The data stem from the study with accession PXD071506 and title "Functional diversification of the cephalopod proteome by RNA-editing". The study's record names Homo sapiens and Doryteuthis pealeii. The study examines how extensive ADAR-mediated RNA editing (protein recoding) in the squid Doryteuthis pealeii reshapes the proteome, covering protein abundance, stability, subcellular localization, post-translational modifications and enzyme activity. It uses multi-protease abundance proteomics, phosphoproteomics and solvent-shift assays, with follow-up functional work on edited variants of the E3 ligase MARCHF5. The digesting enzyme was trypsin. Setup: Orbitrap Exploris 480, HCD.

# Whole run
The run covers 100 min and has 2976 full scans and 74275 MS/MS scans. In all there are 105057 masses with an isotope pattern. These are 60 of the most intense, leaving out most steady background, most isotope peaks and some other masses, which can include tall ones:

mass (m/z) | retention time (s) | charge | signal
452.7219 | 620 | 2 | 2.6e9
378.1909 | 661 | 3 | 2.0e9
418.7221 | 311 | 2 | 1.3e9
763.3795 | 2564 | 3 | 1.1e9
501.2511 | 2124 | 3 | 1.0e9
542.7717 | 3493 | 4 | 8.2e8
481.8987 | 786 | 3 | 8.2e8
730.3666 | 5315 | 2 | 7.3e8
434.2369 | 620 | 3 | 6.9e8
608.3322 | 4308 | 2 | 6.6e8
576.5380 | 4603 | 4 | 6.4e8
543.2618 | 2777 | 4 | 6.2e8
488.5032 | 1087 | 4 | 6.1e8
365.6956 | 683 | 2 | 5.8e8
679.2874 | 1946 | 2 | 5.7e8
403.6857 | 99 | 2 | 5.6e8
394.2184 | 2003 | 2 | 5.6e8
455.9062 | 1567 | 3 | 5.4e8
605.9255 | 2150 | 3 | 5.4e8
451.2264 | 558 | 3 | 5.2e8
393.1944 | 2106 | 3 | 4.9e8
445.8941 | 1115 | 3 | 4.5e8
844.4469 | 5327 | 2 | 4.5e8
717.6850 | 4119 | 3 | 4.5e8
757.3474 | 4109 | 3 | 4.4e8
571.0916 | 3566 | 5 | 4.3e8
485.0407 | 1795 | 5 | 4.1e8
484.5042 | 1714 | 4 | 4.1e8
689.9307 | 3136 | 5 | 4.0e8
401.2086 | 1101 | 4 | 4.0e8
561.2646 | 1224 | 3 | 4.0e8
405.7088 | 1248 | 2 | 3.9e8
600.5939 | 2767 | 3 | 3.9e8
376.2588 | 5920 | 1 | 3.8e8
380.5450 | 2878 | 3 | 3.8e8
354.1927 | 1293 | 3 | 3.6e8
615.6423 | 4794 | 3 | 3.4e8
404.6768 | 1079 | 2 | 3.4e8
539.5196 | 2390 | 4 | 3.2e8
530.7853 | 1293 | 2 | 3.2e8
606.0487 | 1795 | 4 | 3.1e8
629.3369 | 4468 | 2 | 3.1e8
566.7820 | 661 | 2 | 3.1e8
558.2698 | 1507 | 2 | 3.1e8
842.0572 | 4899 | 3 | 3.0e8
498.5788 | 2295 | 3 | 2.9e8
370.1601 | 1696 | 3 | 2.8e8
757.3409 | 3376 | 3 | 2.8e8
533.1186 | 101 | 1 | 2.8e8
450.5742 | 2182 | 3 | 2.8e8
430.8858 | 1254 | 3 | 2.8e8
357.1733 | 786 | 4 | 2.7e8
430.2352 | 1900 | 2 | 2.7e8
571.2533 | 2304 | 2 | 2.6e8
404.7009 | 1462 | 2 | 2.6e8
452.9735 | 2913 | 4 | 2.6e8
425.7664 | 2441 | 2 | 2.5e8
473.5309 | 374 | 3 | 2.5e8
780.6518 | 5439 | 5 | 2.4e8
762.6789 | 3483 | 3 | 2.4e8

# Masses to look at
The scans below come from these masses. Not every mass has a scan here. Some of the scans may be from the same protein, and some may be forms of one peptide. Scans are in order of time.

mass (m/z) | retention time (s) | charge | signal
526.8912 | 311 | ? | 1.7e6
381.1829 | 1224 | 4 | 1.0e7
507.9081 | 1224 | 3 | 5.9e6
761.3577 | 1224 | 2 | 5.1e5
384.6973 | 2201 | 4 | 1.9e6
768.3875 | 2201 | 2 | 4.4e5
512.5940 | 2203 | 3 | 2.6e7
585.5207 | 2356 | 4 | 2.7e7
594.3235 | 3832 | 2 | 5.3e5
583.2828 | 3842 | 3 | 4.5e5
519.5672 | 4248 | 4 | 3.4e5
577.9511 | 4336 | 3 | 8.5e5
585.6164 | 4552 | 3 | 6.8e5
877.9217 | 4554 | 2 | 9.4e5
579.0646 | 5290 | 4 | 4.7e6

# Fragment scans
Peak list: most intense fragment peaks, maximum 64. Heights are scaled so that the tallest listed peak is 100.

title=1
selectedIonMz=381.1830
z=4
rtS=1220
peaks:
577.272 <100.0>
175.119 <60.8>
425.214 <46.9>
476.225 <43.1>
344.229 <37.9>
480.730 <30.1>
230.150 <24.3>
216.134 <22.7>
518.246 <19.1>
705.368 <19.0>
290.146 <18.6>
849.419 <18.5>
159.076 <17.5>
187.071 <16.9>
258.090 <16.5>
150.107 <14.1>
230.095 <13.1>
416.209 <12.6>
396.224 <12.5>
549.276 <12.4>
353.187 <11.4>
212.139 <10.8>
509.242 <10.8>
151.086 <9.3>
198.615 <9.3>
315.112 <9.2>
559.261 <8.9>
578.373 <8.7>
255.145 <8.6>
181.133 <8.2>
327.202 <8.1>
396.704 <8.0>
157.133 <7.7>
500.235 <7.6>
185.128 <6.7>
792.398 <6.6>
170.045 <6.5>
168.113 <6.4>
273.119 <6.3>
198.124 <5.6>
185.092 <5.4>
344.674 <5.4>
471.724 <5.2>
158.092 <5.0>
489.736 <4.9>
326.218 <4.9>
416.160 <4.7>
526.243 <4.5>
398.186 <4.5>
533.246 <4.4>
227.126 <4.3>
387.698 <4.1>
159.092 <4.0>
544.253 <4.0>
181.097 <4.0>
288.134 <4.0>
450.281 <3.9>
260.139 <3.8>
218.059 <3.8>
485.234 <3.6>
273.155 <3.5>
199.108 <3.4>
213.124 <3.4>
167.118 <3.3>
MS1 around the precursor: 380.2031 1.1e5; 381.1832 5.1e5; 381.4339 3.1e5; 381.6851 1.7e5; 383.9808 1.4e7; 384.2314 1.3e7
ID: KTPC(cam)GEGSKTWDR - 0.99
From: Small ribosomal subunit protein uS10 (RPS20, P60866, Homo sapiens)
Identified fragments: y1-NH3 (158.092) | GE-CO internal (159.076) | imm(W) (159.092) | y1 (175.119) | TP-H2O internal (181.097) | GE internal (187.071) | SK-H2O internal (198.124) | TP internal (199.108) | b2-H2O (212.139) | b2-NH3 (213.124) | SK internal (216.134) | C(cam)G internal (218.059) | PC(cam)-CO internal (230.095) | b2 (230.150) | GSK-H2O internal (255.145) | PC(cam) internal (258.090) | TW-CO internal (260.139) | y2-NH3 (273.119) | GSK internal (273.155) | TW internal (288.134) | y2 (290.146) | PC(cam)G internal (315.112) | b3 (327.202) | y5-NH3^2 (344.674) | y5^2 (353.187) | y6-H2O^2 (387.698) | y6^2 (396.704) | TPC(cam)G internal (416.160) | y7-H2O^2 (416.209) | y7^2 (425.214) | y3 (476.225) | y8-H2O^2 (480.730) | y8^2 (489.736) | y9-H2O^2 (509.242) | y9^2 (518.246) | b5-H2O (526.243) | b5 (544.253) | y4-H2O (559.261) | y4 (577.272) | y5 (705.368) | y6 (792.398) | y7 (849.419)

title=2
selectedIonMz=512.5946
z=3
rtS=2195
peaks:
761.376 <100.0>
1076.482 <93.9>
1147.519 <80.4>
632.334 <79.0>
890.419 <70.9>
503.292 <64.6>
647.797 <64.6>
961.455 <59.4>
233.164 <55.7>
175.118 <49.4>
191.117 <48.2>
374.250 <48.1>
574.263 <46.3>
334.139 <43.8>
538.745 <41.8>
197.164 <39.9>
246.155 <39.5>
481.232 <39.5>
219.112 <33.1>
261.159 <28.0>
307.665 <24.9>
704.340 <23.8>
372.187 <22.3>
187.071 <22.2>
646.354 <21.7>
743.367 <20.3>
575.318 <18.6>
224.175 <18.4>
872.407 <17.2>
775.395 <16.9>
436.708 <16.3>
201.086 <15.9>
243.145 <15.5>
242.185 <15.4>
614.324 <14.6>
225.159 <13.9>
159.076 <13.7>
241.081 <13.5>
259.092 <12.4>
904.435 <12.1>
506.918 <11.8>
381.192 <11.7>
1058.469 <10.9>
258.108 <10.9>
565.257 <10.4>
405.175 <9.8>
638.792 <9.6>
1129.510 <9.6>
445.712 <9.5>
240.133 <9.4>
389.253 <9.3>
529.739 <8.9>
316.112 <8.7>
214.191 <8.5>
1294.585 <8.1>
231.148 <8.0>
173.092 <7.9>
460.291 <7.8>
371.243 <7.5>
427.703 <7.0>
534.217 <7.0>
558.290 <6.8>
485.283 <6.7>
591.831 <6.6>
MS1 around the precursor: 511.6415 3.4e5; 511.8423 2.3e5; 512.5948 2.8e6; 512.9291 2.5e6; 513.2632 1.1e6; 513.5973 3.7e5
ID: KLFADAEEEEKAR - 0.99
From: Vesicle-fusing ATPase (nsf, O46136, Doryteuthis pealeii)
Identified fragments: AD-CO internal (159.076) | AE-CO internal (173.092) | y1 (175.118) | AD internal (187.071) | FA-CO internal (191.117) | AE internal (201.086) | a2 (214.191) | FA internal (219.112) | b2-H2O (224.175) | b2-NH3 (225.159) | LF-CO internal (233.164) | EE-H2O internal (241.081) | b2 (242.185) | y4-H2O^2 (243.145) | y2 (246.155) | ADA internal (258.108) | EE internal (259.092) | LF internal (261.159) | y5-H2O^2 (307.665) | DAE internal (316.112) | FAD internal (334.139) | b3-H2O (371.243) | y6-H2O^2 (372.187) | y3 (374.250) | y6^2 (381.192) | b3 (389.253) | FADA internal (405.175) | y7-H2O^2 (436.708) | y7^2 (445.712) | b4 (460.291) | y8^2 (481.232) | y4-H2O (485.283) | y4 (503.292) | p-NH3^3 (506.918) | y9-H2O^2 (529.739) | y9^2 (538.745) | b5-NH3 (558.290) | y10-H2O^2 (565.257) | y10^2 (574.263) | b5 (575.318) | y5-H2O (614.324) | y5 (632.334) | y11-H2O^2 (638.792) | b6 (646.354) | y11^2 (647.797) | y12^2 (704.340) | y6-H2O (743.367) | y6 (761.376) | b7 (775.395) | y7-H2O (872.407) | y7 (890.419) | b8 (904.435) | y8 (961.455) | y9-H2O (1058.469) | y9 (1076.482) | y10-H2O (1129.510) | y10 (1147.519) | y11 (1294.585)

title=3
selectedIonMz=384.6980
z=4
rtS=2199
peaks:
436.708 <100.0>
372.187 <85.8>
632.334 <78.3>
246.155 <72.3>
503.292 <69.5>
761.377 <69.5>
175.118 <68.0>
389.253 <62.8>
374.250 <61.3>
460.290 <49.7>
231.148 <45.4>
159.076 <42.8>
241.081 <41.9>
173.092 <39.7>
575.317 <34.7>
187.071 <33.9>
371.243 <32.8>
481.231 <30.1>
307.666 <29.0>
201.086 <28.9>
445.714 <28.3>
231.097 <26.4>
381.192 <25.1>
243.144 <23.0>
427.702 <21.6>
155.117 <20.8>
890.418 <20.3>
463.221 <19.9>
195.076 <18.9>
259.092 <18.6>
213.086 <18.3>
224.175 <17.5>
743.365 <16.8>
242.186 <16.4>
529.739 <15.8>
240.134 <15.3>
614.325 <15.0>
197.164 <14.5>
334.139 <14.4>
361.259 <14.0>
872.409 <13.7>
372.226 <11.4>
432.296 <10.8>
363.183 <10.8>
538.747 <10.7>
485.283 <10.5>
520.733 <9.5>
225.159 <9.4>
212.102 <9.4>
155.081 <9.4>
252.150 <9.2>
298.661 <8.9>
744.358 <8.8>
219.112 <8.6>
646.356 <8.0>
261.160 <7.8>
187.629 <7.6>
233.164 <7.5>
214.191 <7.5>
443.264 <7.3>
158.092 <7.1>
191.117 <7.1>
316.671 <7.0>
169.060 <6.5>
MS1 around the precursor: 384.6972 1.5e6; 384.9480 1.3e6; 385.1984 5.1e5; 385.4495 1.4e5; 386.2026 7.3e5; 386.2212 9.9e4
The same neutral mass as scan 2, at another charge and at about the same time. Shared peaks include scan 2's y4, y5, y6, y6^2, y7, y7^2, y8^2 and y9^2.
ID: KLFADAEEEEKAR - 0.99
From: Vesicle-fusing ATPase (nsf, O46136, Doryteuthis pealeii)
Identified fragments: y1-NH3 (158.092) | AD-CO internal (159.076) | AE-CO internal (173.092) | y1 (175.118) | AD internal (187.071) | y3^2 (187.629) | FA-CO internal (191.117) | AE internal (201.086) | a2 (214.191) | FA internal (219.112) | b2-H2O (224.175) | b2-NH3 (225.159) | EE-CO internal (231.097) | LF-CO internal (233.164) | EE-H2O internal (241.081) | b2 (242.186) | y4-H2O^2 (243.144) | y2 (246.155) | y4^2 (252.150) | EE internal (259.092) | LF internal (261.160) | y5-H2O^2 (307.666) | y5^2 (316.671) | FAD internal (334.139) | a3 (361.259) | b3-H2O (371.243) | y6-H2O^2 (372.187) | b3-NH3 (372.226) | y3 (374.250) | y6^2 (381.192) | b3 (389.253) | a4 (432.296) | y7-H2O^2 (436.708) | b4-NH3 (443.264) | y7^2 (445.714) | b4 (460.290) | y8^2 (481.231) | y4-H2O (485.283) | y4 (503.292) | y9-H2O^2 (529.739) | y9^2 (538.747) | b5 (575.317) | y5-H2O (614.325) | y5 (632.334) | b6 (646.356) | y6-H2O (743.365) | y6 (761.377) | y7-H2O (872.409) | y7 (890.418)

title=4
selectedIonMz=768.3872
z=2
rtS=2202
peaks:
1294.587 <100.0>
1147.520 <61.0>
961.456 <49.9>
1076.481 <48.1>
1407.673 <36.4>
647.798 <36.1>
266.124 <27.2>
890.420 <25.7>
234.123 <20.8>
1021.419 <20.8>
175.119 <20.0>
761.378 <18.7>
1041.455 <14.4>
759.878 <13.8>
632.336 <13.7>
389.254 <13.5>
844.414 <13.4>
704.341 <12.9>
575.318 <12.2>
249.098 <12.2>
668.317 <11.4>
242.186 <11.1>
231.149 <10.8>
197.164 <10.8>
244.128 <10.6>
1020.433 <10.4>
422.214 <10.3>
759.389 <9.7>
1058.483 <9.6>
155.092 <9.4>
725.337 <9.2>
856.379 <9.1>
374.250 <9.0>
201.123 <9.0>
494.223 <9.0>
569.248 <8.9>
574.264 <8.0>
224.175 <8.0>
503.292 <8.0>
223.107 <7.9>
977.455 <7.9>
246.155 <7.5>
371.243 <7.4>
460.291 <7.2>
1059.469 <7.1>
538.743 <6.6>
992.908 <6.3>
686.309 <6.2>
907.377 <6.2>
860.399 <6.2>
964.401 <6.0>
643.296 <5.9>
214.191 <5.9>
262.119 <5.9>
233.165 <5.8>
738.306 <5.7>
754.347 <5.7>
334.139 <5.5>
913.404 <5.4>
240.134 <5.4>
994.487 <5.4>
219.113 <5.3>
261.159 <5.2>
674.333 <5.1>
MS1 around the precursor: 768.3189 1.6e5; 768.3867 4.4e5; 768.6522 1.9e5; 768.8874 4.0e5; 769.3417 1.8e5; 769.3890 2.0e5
Same neutral mass as scan 2, at another charge and at about the same time. The peaks in common include scan 2's y8, y9, y9^2, y10, y10^2, y11, y11^2 and y12^2.
ID: KLFADAEEEEKAR - 0.99
From: Vesicle-fusing ATPase (nsf, O46136, Doryteuthis pealeii)
Identified fragments: y1 (175.119) | a2 (214.191) | FA internal (219.113) | b2-H2O (224.175) | LF-CO internal (233.165) | b2 (242.186) | y2 (246.155) | LF internal (261.159) | FAD internal (334.139) | b3-H2O (371.243) | y3 (374.250) | b3 (389.254) | b4 (460.291) | y4 (503.292) | y9^2 (538.743) | y10^2 (574.264) | b5 (575.318) | y5 (632.336) | y11^2 (647.798) | y12^2 (704.341) | p-NH3^2 (759.878) | y6 (761.378) | y7 (890.420) | y8 (961.456) | y9 (1076.481) | y10 (1147.520) | y11 (1294.587) | y12 (1407.673)

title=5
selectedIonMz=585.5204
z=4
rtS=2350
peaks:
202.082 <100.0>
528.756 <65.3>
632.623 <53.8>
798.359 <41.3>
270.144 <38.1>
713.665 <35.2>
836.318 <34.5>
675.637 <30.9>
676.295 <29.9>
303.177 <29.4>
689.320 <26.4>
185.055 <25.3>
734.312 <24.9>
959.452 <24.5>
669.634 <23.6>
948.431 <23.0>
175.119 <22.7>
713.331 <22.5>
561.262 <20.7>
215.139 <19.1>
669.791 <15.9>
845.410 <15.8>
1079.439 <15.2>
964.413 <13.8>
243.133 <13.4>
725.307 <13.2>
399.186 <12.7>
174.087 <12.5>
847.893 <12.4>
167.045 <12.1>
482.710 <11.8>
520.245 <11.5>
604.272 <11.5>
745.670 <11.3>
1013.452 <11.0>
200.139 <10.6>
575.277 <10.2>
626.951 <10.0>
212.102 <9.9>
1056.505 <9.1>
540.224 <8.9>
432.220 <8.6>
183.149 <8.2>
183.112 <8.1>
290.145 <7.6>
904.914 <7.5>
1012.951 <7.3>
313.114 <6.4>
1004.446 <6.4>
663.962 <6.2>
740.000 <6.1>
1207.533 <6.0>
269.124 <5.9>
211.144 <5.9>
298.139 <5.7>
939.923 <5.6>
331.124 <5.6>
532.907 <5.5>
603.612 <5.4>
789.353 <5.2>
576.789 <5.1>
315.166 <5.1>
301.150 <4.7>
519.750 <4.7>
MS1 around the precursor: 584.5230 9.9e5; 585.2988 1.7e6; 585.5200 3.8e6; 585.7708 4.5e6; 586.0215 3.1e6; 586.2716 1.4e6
ID: none found

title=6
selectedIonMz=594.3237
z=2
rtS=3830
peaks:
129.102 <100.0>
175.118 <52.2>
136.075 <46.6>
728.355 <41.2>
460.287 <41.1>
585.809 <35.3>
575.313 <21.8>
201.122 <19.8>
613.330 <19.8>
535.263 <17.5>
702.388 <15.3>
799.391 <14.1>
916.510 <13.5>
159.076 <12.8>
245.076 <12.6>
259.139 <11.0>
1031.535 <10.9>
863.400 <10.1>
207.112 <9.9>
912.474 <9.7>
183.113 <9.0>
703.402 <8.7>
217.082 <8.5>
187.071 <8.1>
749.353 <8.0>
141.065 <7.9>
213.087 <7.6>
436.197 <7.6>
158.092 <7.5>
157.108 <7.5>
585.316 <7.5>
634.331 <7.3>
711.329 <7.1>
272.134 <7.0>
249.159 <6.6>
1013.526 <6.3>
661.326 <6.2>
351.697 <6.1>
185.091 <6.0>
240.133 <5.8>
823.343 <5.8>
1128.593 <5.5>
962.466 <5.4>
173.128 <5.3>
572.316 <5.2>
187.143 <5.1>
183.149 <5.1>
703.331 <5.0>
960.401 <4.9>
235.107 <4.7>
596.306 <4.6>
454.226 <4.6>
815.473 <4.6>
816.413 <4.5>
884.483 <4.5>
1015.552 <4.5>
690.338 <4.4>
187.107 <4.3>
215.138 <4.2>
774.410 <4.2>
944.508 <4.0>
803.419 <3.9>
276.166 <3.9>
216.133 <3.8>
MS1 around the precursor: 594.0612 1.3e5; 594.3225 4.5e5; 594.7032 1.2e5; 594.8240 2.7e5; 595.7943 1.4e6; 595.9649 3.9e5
ID: RDLIDDALTR - 0.99
From: Vesicle-fusing ATPase (nsf, O46136, Doryteuthis pealeii)
Identified fragments: y1-H2O (157.108) | y1-NH3 (158.092) | DA-CO internal (159.076) | y1 (175.118) | DA internal (187.071) | LT-CO internal (187.143) | LT internal (215.138) | y2-NH3 (259.139) | b2 (272.134) | y2 (276.166) | y4 (460.287) | y5 (575.313) | p-H2O^2 (585.316) | p-NH3^2 (585.809) | b5-NH3 (596.306) | b5 (613.330) | y6 (690.338) | b6-NH3 (711.329) | b6 (728.355) | b7 (799.391) | y7 (803.419) | a8 (884.483) | b8 (912.474) | y8 (916.510) | b9 (1013.526) | y9 (1031.535)

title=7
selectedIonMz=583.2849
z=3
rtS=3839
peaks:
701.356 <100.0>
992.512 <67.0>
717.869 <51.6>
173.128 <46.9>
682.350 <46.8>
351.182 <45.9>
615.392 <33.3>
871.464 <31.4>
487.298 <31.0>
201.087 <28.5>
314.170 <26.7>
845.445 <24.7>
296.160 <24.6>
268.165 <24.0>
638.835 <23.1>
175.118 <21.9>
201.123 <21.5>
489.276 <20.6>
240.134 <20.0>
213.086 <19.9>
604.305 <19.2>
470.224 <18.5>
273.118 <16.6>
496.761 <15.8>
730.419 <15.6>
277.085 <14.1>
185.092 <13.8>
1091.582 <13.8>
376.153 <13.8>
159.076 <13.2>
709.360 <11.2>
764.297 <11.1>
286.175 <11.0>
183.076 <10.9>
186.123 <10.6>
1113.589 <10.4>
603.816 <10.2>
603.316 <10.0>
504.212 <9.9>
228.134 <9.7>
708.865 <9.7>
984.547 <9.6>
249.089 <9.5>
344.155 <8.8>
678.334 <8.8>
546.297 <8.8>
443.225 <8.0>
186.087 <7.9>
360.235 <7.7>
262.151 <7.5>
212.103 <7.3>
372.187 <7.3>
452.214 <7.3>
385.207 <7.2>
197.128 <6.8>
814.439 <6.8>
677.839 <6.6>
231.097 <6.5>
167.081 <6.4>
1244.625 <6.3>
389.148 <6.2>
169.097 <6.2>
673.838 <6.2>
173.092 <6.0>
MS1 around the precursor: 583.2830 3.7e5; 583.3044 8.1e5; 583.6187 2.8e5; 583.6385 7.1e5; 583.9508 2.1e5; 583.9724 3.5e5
ID: M(ox)EVQMEIGLPDEKGR - 0.99
From: Vesicle-fusing ATPase (nsf, O46136, Doryteuthis pealeii)
Identified fragments: y1 (175.118) | b2-CH4SO (213.086) | a2 (249.089) | GLP internal (268.165) | b2 (277.085) | y6^2 (351.182) | y3 (360.235) | b3 (376.153) | QME internal (389.148) | PDEK internal (470.224) | y4 (489.276) | b4 (504.212) | y5 (604.305) | y12-H2O^2 (677.839) | y12-NH3^2 (678.334) | y6 (701.356) | b6 (764.297) | y7 (814.439) | y8 (871.464) | y9 (984.547) | y10 (1113.589) | y11 (1244.625)

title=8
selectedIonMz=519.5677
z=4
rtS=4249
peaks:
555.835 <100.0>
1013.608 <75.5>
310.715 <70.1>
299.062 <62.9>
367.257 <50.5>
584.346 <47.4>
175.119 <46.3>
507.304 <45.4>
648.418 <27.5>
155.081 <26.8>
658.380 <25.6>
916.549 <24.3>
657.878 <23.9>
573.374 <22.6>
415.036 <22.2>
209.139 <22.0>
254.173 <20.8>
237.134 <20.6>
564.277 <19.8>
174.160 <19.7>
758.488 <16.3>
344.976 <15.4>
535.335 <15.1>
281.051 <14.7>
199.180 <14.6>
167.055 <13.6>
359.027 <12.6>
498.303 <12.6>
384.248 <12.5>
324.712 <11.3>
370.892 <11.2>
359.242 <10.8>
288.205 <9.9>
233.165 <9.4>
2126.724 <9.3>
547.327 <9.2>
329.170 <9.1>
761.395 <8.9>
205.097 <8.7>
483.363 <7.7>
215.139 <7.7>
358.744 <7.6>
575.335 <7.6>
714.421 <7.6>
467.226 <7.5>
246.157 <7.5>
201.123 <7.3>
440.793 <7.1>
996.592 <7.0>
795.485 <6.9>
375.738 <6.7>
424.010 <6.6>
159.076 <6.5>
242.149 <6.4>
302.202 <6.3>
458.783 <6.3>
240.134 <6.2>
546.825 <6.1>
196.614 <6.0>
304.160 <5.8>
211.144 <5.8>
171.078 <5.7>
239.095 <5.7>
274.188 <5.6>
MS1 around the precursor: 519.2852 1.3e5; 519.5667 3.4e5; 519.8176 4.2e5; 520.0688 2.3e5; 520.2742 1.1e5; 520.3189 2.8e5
ID: HVKGILLFGPPGTGKTLIAR - 0.99
From: Vesicle-fusing ATPase (nsf, O46136, Doryteuthis pealeii)
Identified fragments: GP internal (155.081) | GT internal (159.076) | y1 (175.119) | FG internal (205.097) | a2 (209.139) | TL internal (215.139) | b2 (237.134) | y2 (246.157) | b6^2 (324.712) | y3 (359.242) | y11^3 (370.892) | y9^2 (458.783) | y10-H2O^2 (498.303) | y10^2 (507.304) | b5 (535.335) | y11-H2O^2 (546.825) | y11-NH3^2 (547.327) | y11^2 (555.835) | y5 (573.374) | y12-H2O^2 (575.335) | y12^2 (584.346) | b6 (648.418) | y13^2 (657.878) | y13^2 13C (658.380) | y14^2 (714.421) | y7 (758.488) | y9 (916.549) | y10-NH3 (996.592) | y10 (1013.608)

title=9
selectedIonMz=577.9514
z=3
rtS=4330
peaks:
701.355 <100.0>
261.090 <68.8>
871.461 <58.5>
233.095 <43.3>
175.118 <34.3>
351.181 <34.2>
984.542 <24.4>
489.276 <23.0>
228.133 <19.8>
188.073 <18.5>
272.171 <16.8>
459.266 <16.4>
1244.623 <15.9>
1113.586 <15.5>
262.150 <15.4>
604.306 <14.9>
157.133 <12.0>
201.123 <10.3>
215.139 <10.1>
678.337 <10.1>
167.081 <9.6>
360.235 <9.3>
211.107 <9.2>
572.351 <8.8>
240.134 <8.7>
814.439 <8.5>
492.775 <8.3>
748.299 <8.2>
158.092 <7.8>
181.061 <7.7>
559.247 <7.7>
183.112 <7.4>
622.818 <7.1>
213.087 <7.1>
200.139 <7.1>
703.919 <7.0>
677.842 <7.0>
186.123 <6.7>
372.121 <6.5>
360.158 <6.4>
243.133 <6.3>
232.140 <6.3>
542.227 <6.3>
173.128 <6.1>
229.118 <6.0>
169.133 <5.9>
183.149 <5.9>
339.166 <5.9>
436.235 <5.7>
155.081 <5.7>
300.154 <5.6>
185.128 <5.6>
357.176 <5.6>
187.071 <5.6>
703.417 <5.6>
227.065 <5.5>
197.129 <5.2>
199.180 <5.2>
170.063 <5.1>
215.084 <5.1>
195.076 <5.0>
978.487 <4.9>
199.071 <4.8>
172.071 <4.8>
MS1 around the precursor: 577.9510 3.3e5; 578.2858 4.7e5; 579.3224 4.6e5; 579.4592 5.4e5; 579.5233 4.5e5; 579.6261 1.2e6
Compared with scan 7, the neutral mass is about 16.00 Da lighter. Shared peaks include scan 7's y5, y6, y6^2, y7, y8, y9, y10 and y11. Shifted by that mass: scan 7's b2 to 261.090, b3 to 360.158, b6 to 748.299.
ID: MEVQMEIGLPDEKGR - 0.99
From: Vesicle-fusing ATPase (nsf, O46136, Doryteuthis pealeii)
Identified fragments: y1-NH3 (158.092) | y1 (175.118) | KG internal (186.123) | VQ-CO internal (200.139) | EV-CO internal (201.123) | EV-H2O internal (211.107) | PD internal (213.087) | EI-CO internal (215.139) | VQ internal (228.133) | EV internal (229.118) | y2 (232.140) | a2 (233.095) | EI internal (243.133) | b2 (261.090) | EIG internal (300.154) | EVQ-H2O internal (339.166) | y6^2 (351.181) | EVQ internal (357.176) | b3 (360.158) | y3 (360.235) | y8^2 (436.235) | y4 (489.276) | y9^2 (492.775) | y5 (604.306) | y11^2 (622.818) | y12-H2O^2 (677.842) | y12-NH3^2 (678.337) | y6 (701.355) | b6 (748.299) | y7 (814.439) | y8 (871.461) | y9 (984.542) | y10 (1113.586) | y11 (1244.623)

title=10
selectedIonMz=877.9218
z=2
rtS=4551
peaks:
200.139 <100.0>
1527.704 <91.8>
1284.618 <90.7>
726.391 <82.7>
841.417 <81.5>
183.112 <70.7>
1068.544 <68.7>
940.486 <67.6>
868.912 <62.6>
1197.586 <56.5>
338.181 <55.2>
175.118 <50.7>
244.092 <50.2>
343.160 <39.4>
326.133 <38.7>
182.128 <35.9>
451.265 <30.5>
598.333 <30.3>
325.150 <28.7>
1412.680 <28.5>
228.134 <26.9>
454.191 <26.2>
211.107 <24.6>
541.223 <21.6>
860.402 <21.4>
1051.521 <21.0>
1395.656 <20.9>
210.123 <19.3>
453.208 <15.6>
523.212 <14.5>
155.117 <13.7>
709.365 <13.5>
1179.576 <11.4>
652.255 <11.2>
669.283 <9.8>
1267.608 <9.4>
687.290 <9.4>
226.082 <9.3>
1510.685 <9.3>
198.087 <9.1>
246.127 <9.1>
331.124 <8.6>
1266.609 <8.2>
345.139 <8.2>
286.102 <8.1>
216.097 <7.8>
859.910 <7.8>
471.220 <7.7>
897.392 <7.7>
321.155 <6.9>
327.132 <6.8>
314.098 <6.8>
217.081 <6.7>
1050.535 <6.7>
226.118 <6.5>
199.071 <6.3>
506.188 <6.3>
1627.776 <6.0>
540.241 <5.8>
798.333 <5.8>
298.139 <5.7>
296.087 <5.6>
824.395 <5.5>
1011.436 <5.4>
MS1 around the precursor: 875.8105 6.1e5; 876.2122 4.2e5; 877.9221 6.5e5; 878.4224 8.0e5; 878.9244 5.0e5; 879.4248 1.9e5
ID: QVDQSEQVDQFLYR - 0.99
From: Vesicle-fusing ATPase (nsf, O46136, Doryteuthis pealeii)
Identified fragments: y1 (175.118) | QS-H2O internal (198.087) | SE-H2O internal (199.071) | a2 (200.139) | b2-H2O (210.123) | b2-NH3 (211.107) | QS internal (216.097) | SE internal (217.081) | b2 (228.134) | DQ internal (244.092) | y2-NH3 (321.155) | b3-H2O (325.150) | b3-NH3 (326.133) | QSE-H2O internal (327.132) | DQS internal (331.124) | y2 (338.181) | b3 (343.160) | QSE internal (345.139) | y3 (451.265) | b4-H2O (453.208) | b4-NH3 (454.191) | b4 (471.220) | b5-H2O (540.241) | b5-NH3 (541.223) | y4 (598.333) | b6-H2O (669.283) | b6 (687.290) | y5-NH3 (709.365) | y5 (726.391) | y6-NH3 (824.395) | y6 (841.417) | p-H2O^2 (868.912) | b8-NH3 (897.392) | y7 (940.486) | b9-H2O (1011.436) | y8-H2O (1050.535) | y8-NH3 (1051.521) | y8 (1068.544) | y9-H2O (1179.576) | y9 (1197.586) | y10-H2O (1266.609) | y10-H2O 13C (1267.608) | y10 (1284.618) | y11-NH3 (1395.656) | y11 (1412.680) | y12-NH3 (1510.685) | y12 (1527.704)

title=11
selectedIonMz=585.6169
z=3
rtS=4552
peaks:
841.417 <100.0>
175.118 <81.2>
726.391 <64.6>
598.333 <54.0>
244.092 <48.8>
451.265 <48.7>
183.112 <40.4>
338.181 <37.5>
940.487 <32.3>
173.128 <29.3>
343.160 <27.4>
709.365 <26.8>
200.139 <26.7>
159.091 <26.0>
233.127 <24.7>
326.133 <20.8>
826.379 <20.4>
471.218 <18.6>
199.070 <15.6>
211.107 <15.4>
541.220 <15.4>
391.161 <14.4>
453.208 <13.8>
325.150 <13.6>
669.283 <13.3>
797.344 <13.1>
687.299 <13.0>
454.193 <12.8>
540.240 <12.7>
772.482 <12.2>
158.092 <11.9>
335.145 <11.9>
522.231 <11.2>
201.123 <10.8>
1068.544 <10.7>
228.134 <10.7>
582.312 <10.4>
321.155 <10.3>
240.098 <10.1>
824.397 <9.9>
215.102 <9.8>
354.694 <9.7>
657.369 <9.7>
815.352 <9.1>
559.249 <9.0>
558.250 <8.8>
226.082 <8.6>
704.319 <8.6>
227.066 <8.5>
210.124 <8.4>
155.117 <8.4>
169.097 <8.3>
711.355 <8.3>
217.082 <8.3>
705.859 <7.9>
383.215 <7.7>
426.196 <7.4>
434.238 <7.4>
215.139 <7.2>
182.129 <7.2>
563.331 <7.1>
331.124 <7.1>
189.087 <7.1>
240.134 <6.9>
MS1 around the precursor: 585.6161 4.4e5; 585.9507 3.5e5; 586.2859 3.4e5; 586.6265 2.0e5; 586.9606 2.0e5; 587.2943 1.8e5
The same neutral mass as scan 10, at another charge and at about the same time. Recurring here: scan 10's y1, y2, y3, y4, y5, y6, y7 and y8.
ID: QVDQSEQVDQFLYR - 0.99
From: Vesicle-fusing ATPase (nsf, O46136, Doryteuthis pealeii)
Identified fragments: y1-NH3 (158.092) | y1 (175.118) | SE-CO internal (189.087) | SE-H2O internal (199.070) | a2 (200.139) | b2-H2O (210.124) | b2-NH3 (211.107) | VD internal (215.102) | SE internal (217.082) | b2 (228.134) | DQ internal (244.092) | y2-NH3 (321.155) | b3-H2O (325.150) | b3-NH3 (326.133) | DQS internal (331.124) | y2 (338.181) | b3 (343.160) | DQF internal (391.161) | y3-NH3 (434.238) | y3 (451.265) | b4-H2O (453.208) | b4-NH3 (454.193) | b4 (471.218) | b5-H2O (540.240) | b5-NH3 (541.220) | b5 (558.250) | y4 (598.333) | b6-H2O (669.283) | b6 (687.299) | y5-NH3 (709.365) | y5 (726.391) | b7-H2O (797.344) | b7 (815.352) | y6-NH3 (824.397) | y6 (841.417) | y7 (940.487) | y8 (1068.544)

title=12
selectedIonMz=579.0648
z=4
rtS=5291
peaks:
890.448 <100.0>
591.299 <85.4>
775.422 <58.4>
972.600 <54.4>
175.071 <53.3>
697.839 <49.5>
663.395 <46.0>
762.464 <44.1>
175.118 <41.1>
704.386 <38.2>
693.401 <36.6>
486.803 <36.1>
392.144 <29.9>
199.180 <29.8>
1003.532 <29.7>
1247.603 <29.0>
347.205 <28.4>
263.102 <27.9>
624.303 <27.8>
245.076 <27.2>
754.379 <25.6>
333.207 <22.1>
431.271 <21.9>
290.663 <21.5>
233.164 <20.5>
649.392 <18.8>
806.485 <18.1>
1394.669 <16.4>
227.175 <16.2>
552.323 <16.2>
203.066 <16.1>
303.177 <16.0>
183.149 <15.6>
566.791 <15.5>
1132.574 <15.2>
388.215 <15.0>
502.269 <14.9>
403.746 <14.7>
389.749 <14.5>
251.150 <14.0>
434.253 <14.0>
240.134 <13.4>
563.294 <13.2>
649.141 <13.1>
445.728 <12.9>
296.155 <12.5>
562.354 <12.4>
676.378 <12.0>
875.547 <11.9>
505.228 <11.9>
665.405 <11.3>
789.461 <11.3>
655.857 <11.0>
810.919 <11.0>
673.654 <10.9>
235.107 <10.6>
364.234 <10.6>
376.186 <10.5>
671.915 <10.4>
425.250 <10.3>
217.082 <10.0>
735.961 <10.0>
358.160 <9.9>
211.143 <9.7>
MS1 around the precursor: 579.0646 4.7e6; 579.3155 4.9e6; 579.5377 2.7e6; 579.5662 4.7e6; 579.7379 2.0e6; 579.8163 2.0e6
ID: NSKLHIIIFDEIDAIC(cam)KQR - 0.99
From: Vesicle-fusing ATPase (nsf, O46136, Doryteuthis pealeii)
Identified fragments: y1 (175.118) | II-CO internal (199.180) | DE-CO internal (217.082) | II internal (227.175) | FD-CO internal (235.107) | DE internal (245.076) | LH internal (251.150) | FD internal (263.102) | b5^2 (290.663) | y4^2 (296.155) | y2 (303.177) | b6^2 (347.205) | DEI internal (358.160) | LHI internal (364.234) | IFD internal (376.186) | y6^2 (388.215) | FDE internal (392.144) | b7^2 (403.746) | b4-H2O (425.250) | y3 (431.271) | y7^2 (445.728) | y8^2 (502.269) | IFDE internal (505.228) | b5-NH3 (563.294) | y9^2 (566.791) | y4 (591.299) | y10^2 (624.303) | b11^2 (655.857) | a6 (665.405) | b6-NH3 (676.378) | b6 (693.401) | y11^2 (697.839) | y5 (704.386) | y12^2 (754.379) | y6 (775.422) | b7-NH3 (789.461) | b7 (806.485) | y13^2 (810.919) | y7 (890.448) | y8 (1003.532) | y9 (1132.574) | y10 (1247.603) | y11 (1394.669)

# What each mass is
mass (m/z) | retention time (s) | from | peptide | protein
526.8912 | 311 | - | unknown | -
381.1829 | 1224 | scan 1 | KTPC(cam)GEGSKTWDR | RPS20
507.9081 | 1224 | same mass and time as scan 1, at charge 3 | KTPC(cam)GEGSKTWDR | RPS20
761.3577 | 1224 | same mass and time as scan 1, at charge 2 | KTPC(cam)GEGSKTWDR | RPS20
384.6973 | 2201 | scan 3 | KLFADAEEEEKAR | nsf
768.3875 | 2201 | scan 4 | KLFADAEEEEKAR | nsf
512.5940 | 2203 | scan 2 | KLFADAEEEEKAR | nsf
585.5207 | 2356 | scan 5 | unknown | -
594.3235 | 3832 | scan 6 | RDLIDDALTR | nsf
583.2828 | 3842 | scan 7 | M(ox)EVQMEIGLPDEKGR | nsf
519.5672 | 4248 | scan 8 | HVKGILLFGPPGTGKTLIAR | nsf
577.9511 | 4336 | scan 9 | MEVQMEIGLPDEKGR | nsf
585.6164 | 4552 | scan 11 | QVDQSEQVDQFLYR | nsf
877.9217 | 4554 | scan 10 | QVDQSEQVDQFLYR | nsf
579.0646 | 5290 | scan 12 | NSKLHIIIFDEIDAIC(cam)KQR | nsf

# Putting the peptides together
- Scans 2, 3, 4, 6, 7, 8, 9, 10, 11 and 12: 6 peptides of Vesicle-fusing ATPase (nsf, O46136, Doryteuthis pealeii). These scans cover residues 109-128, 161-173, 176-194, 233-242, 246-260 and 575-588 of its 600 residues.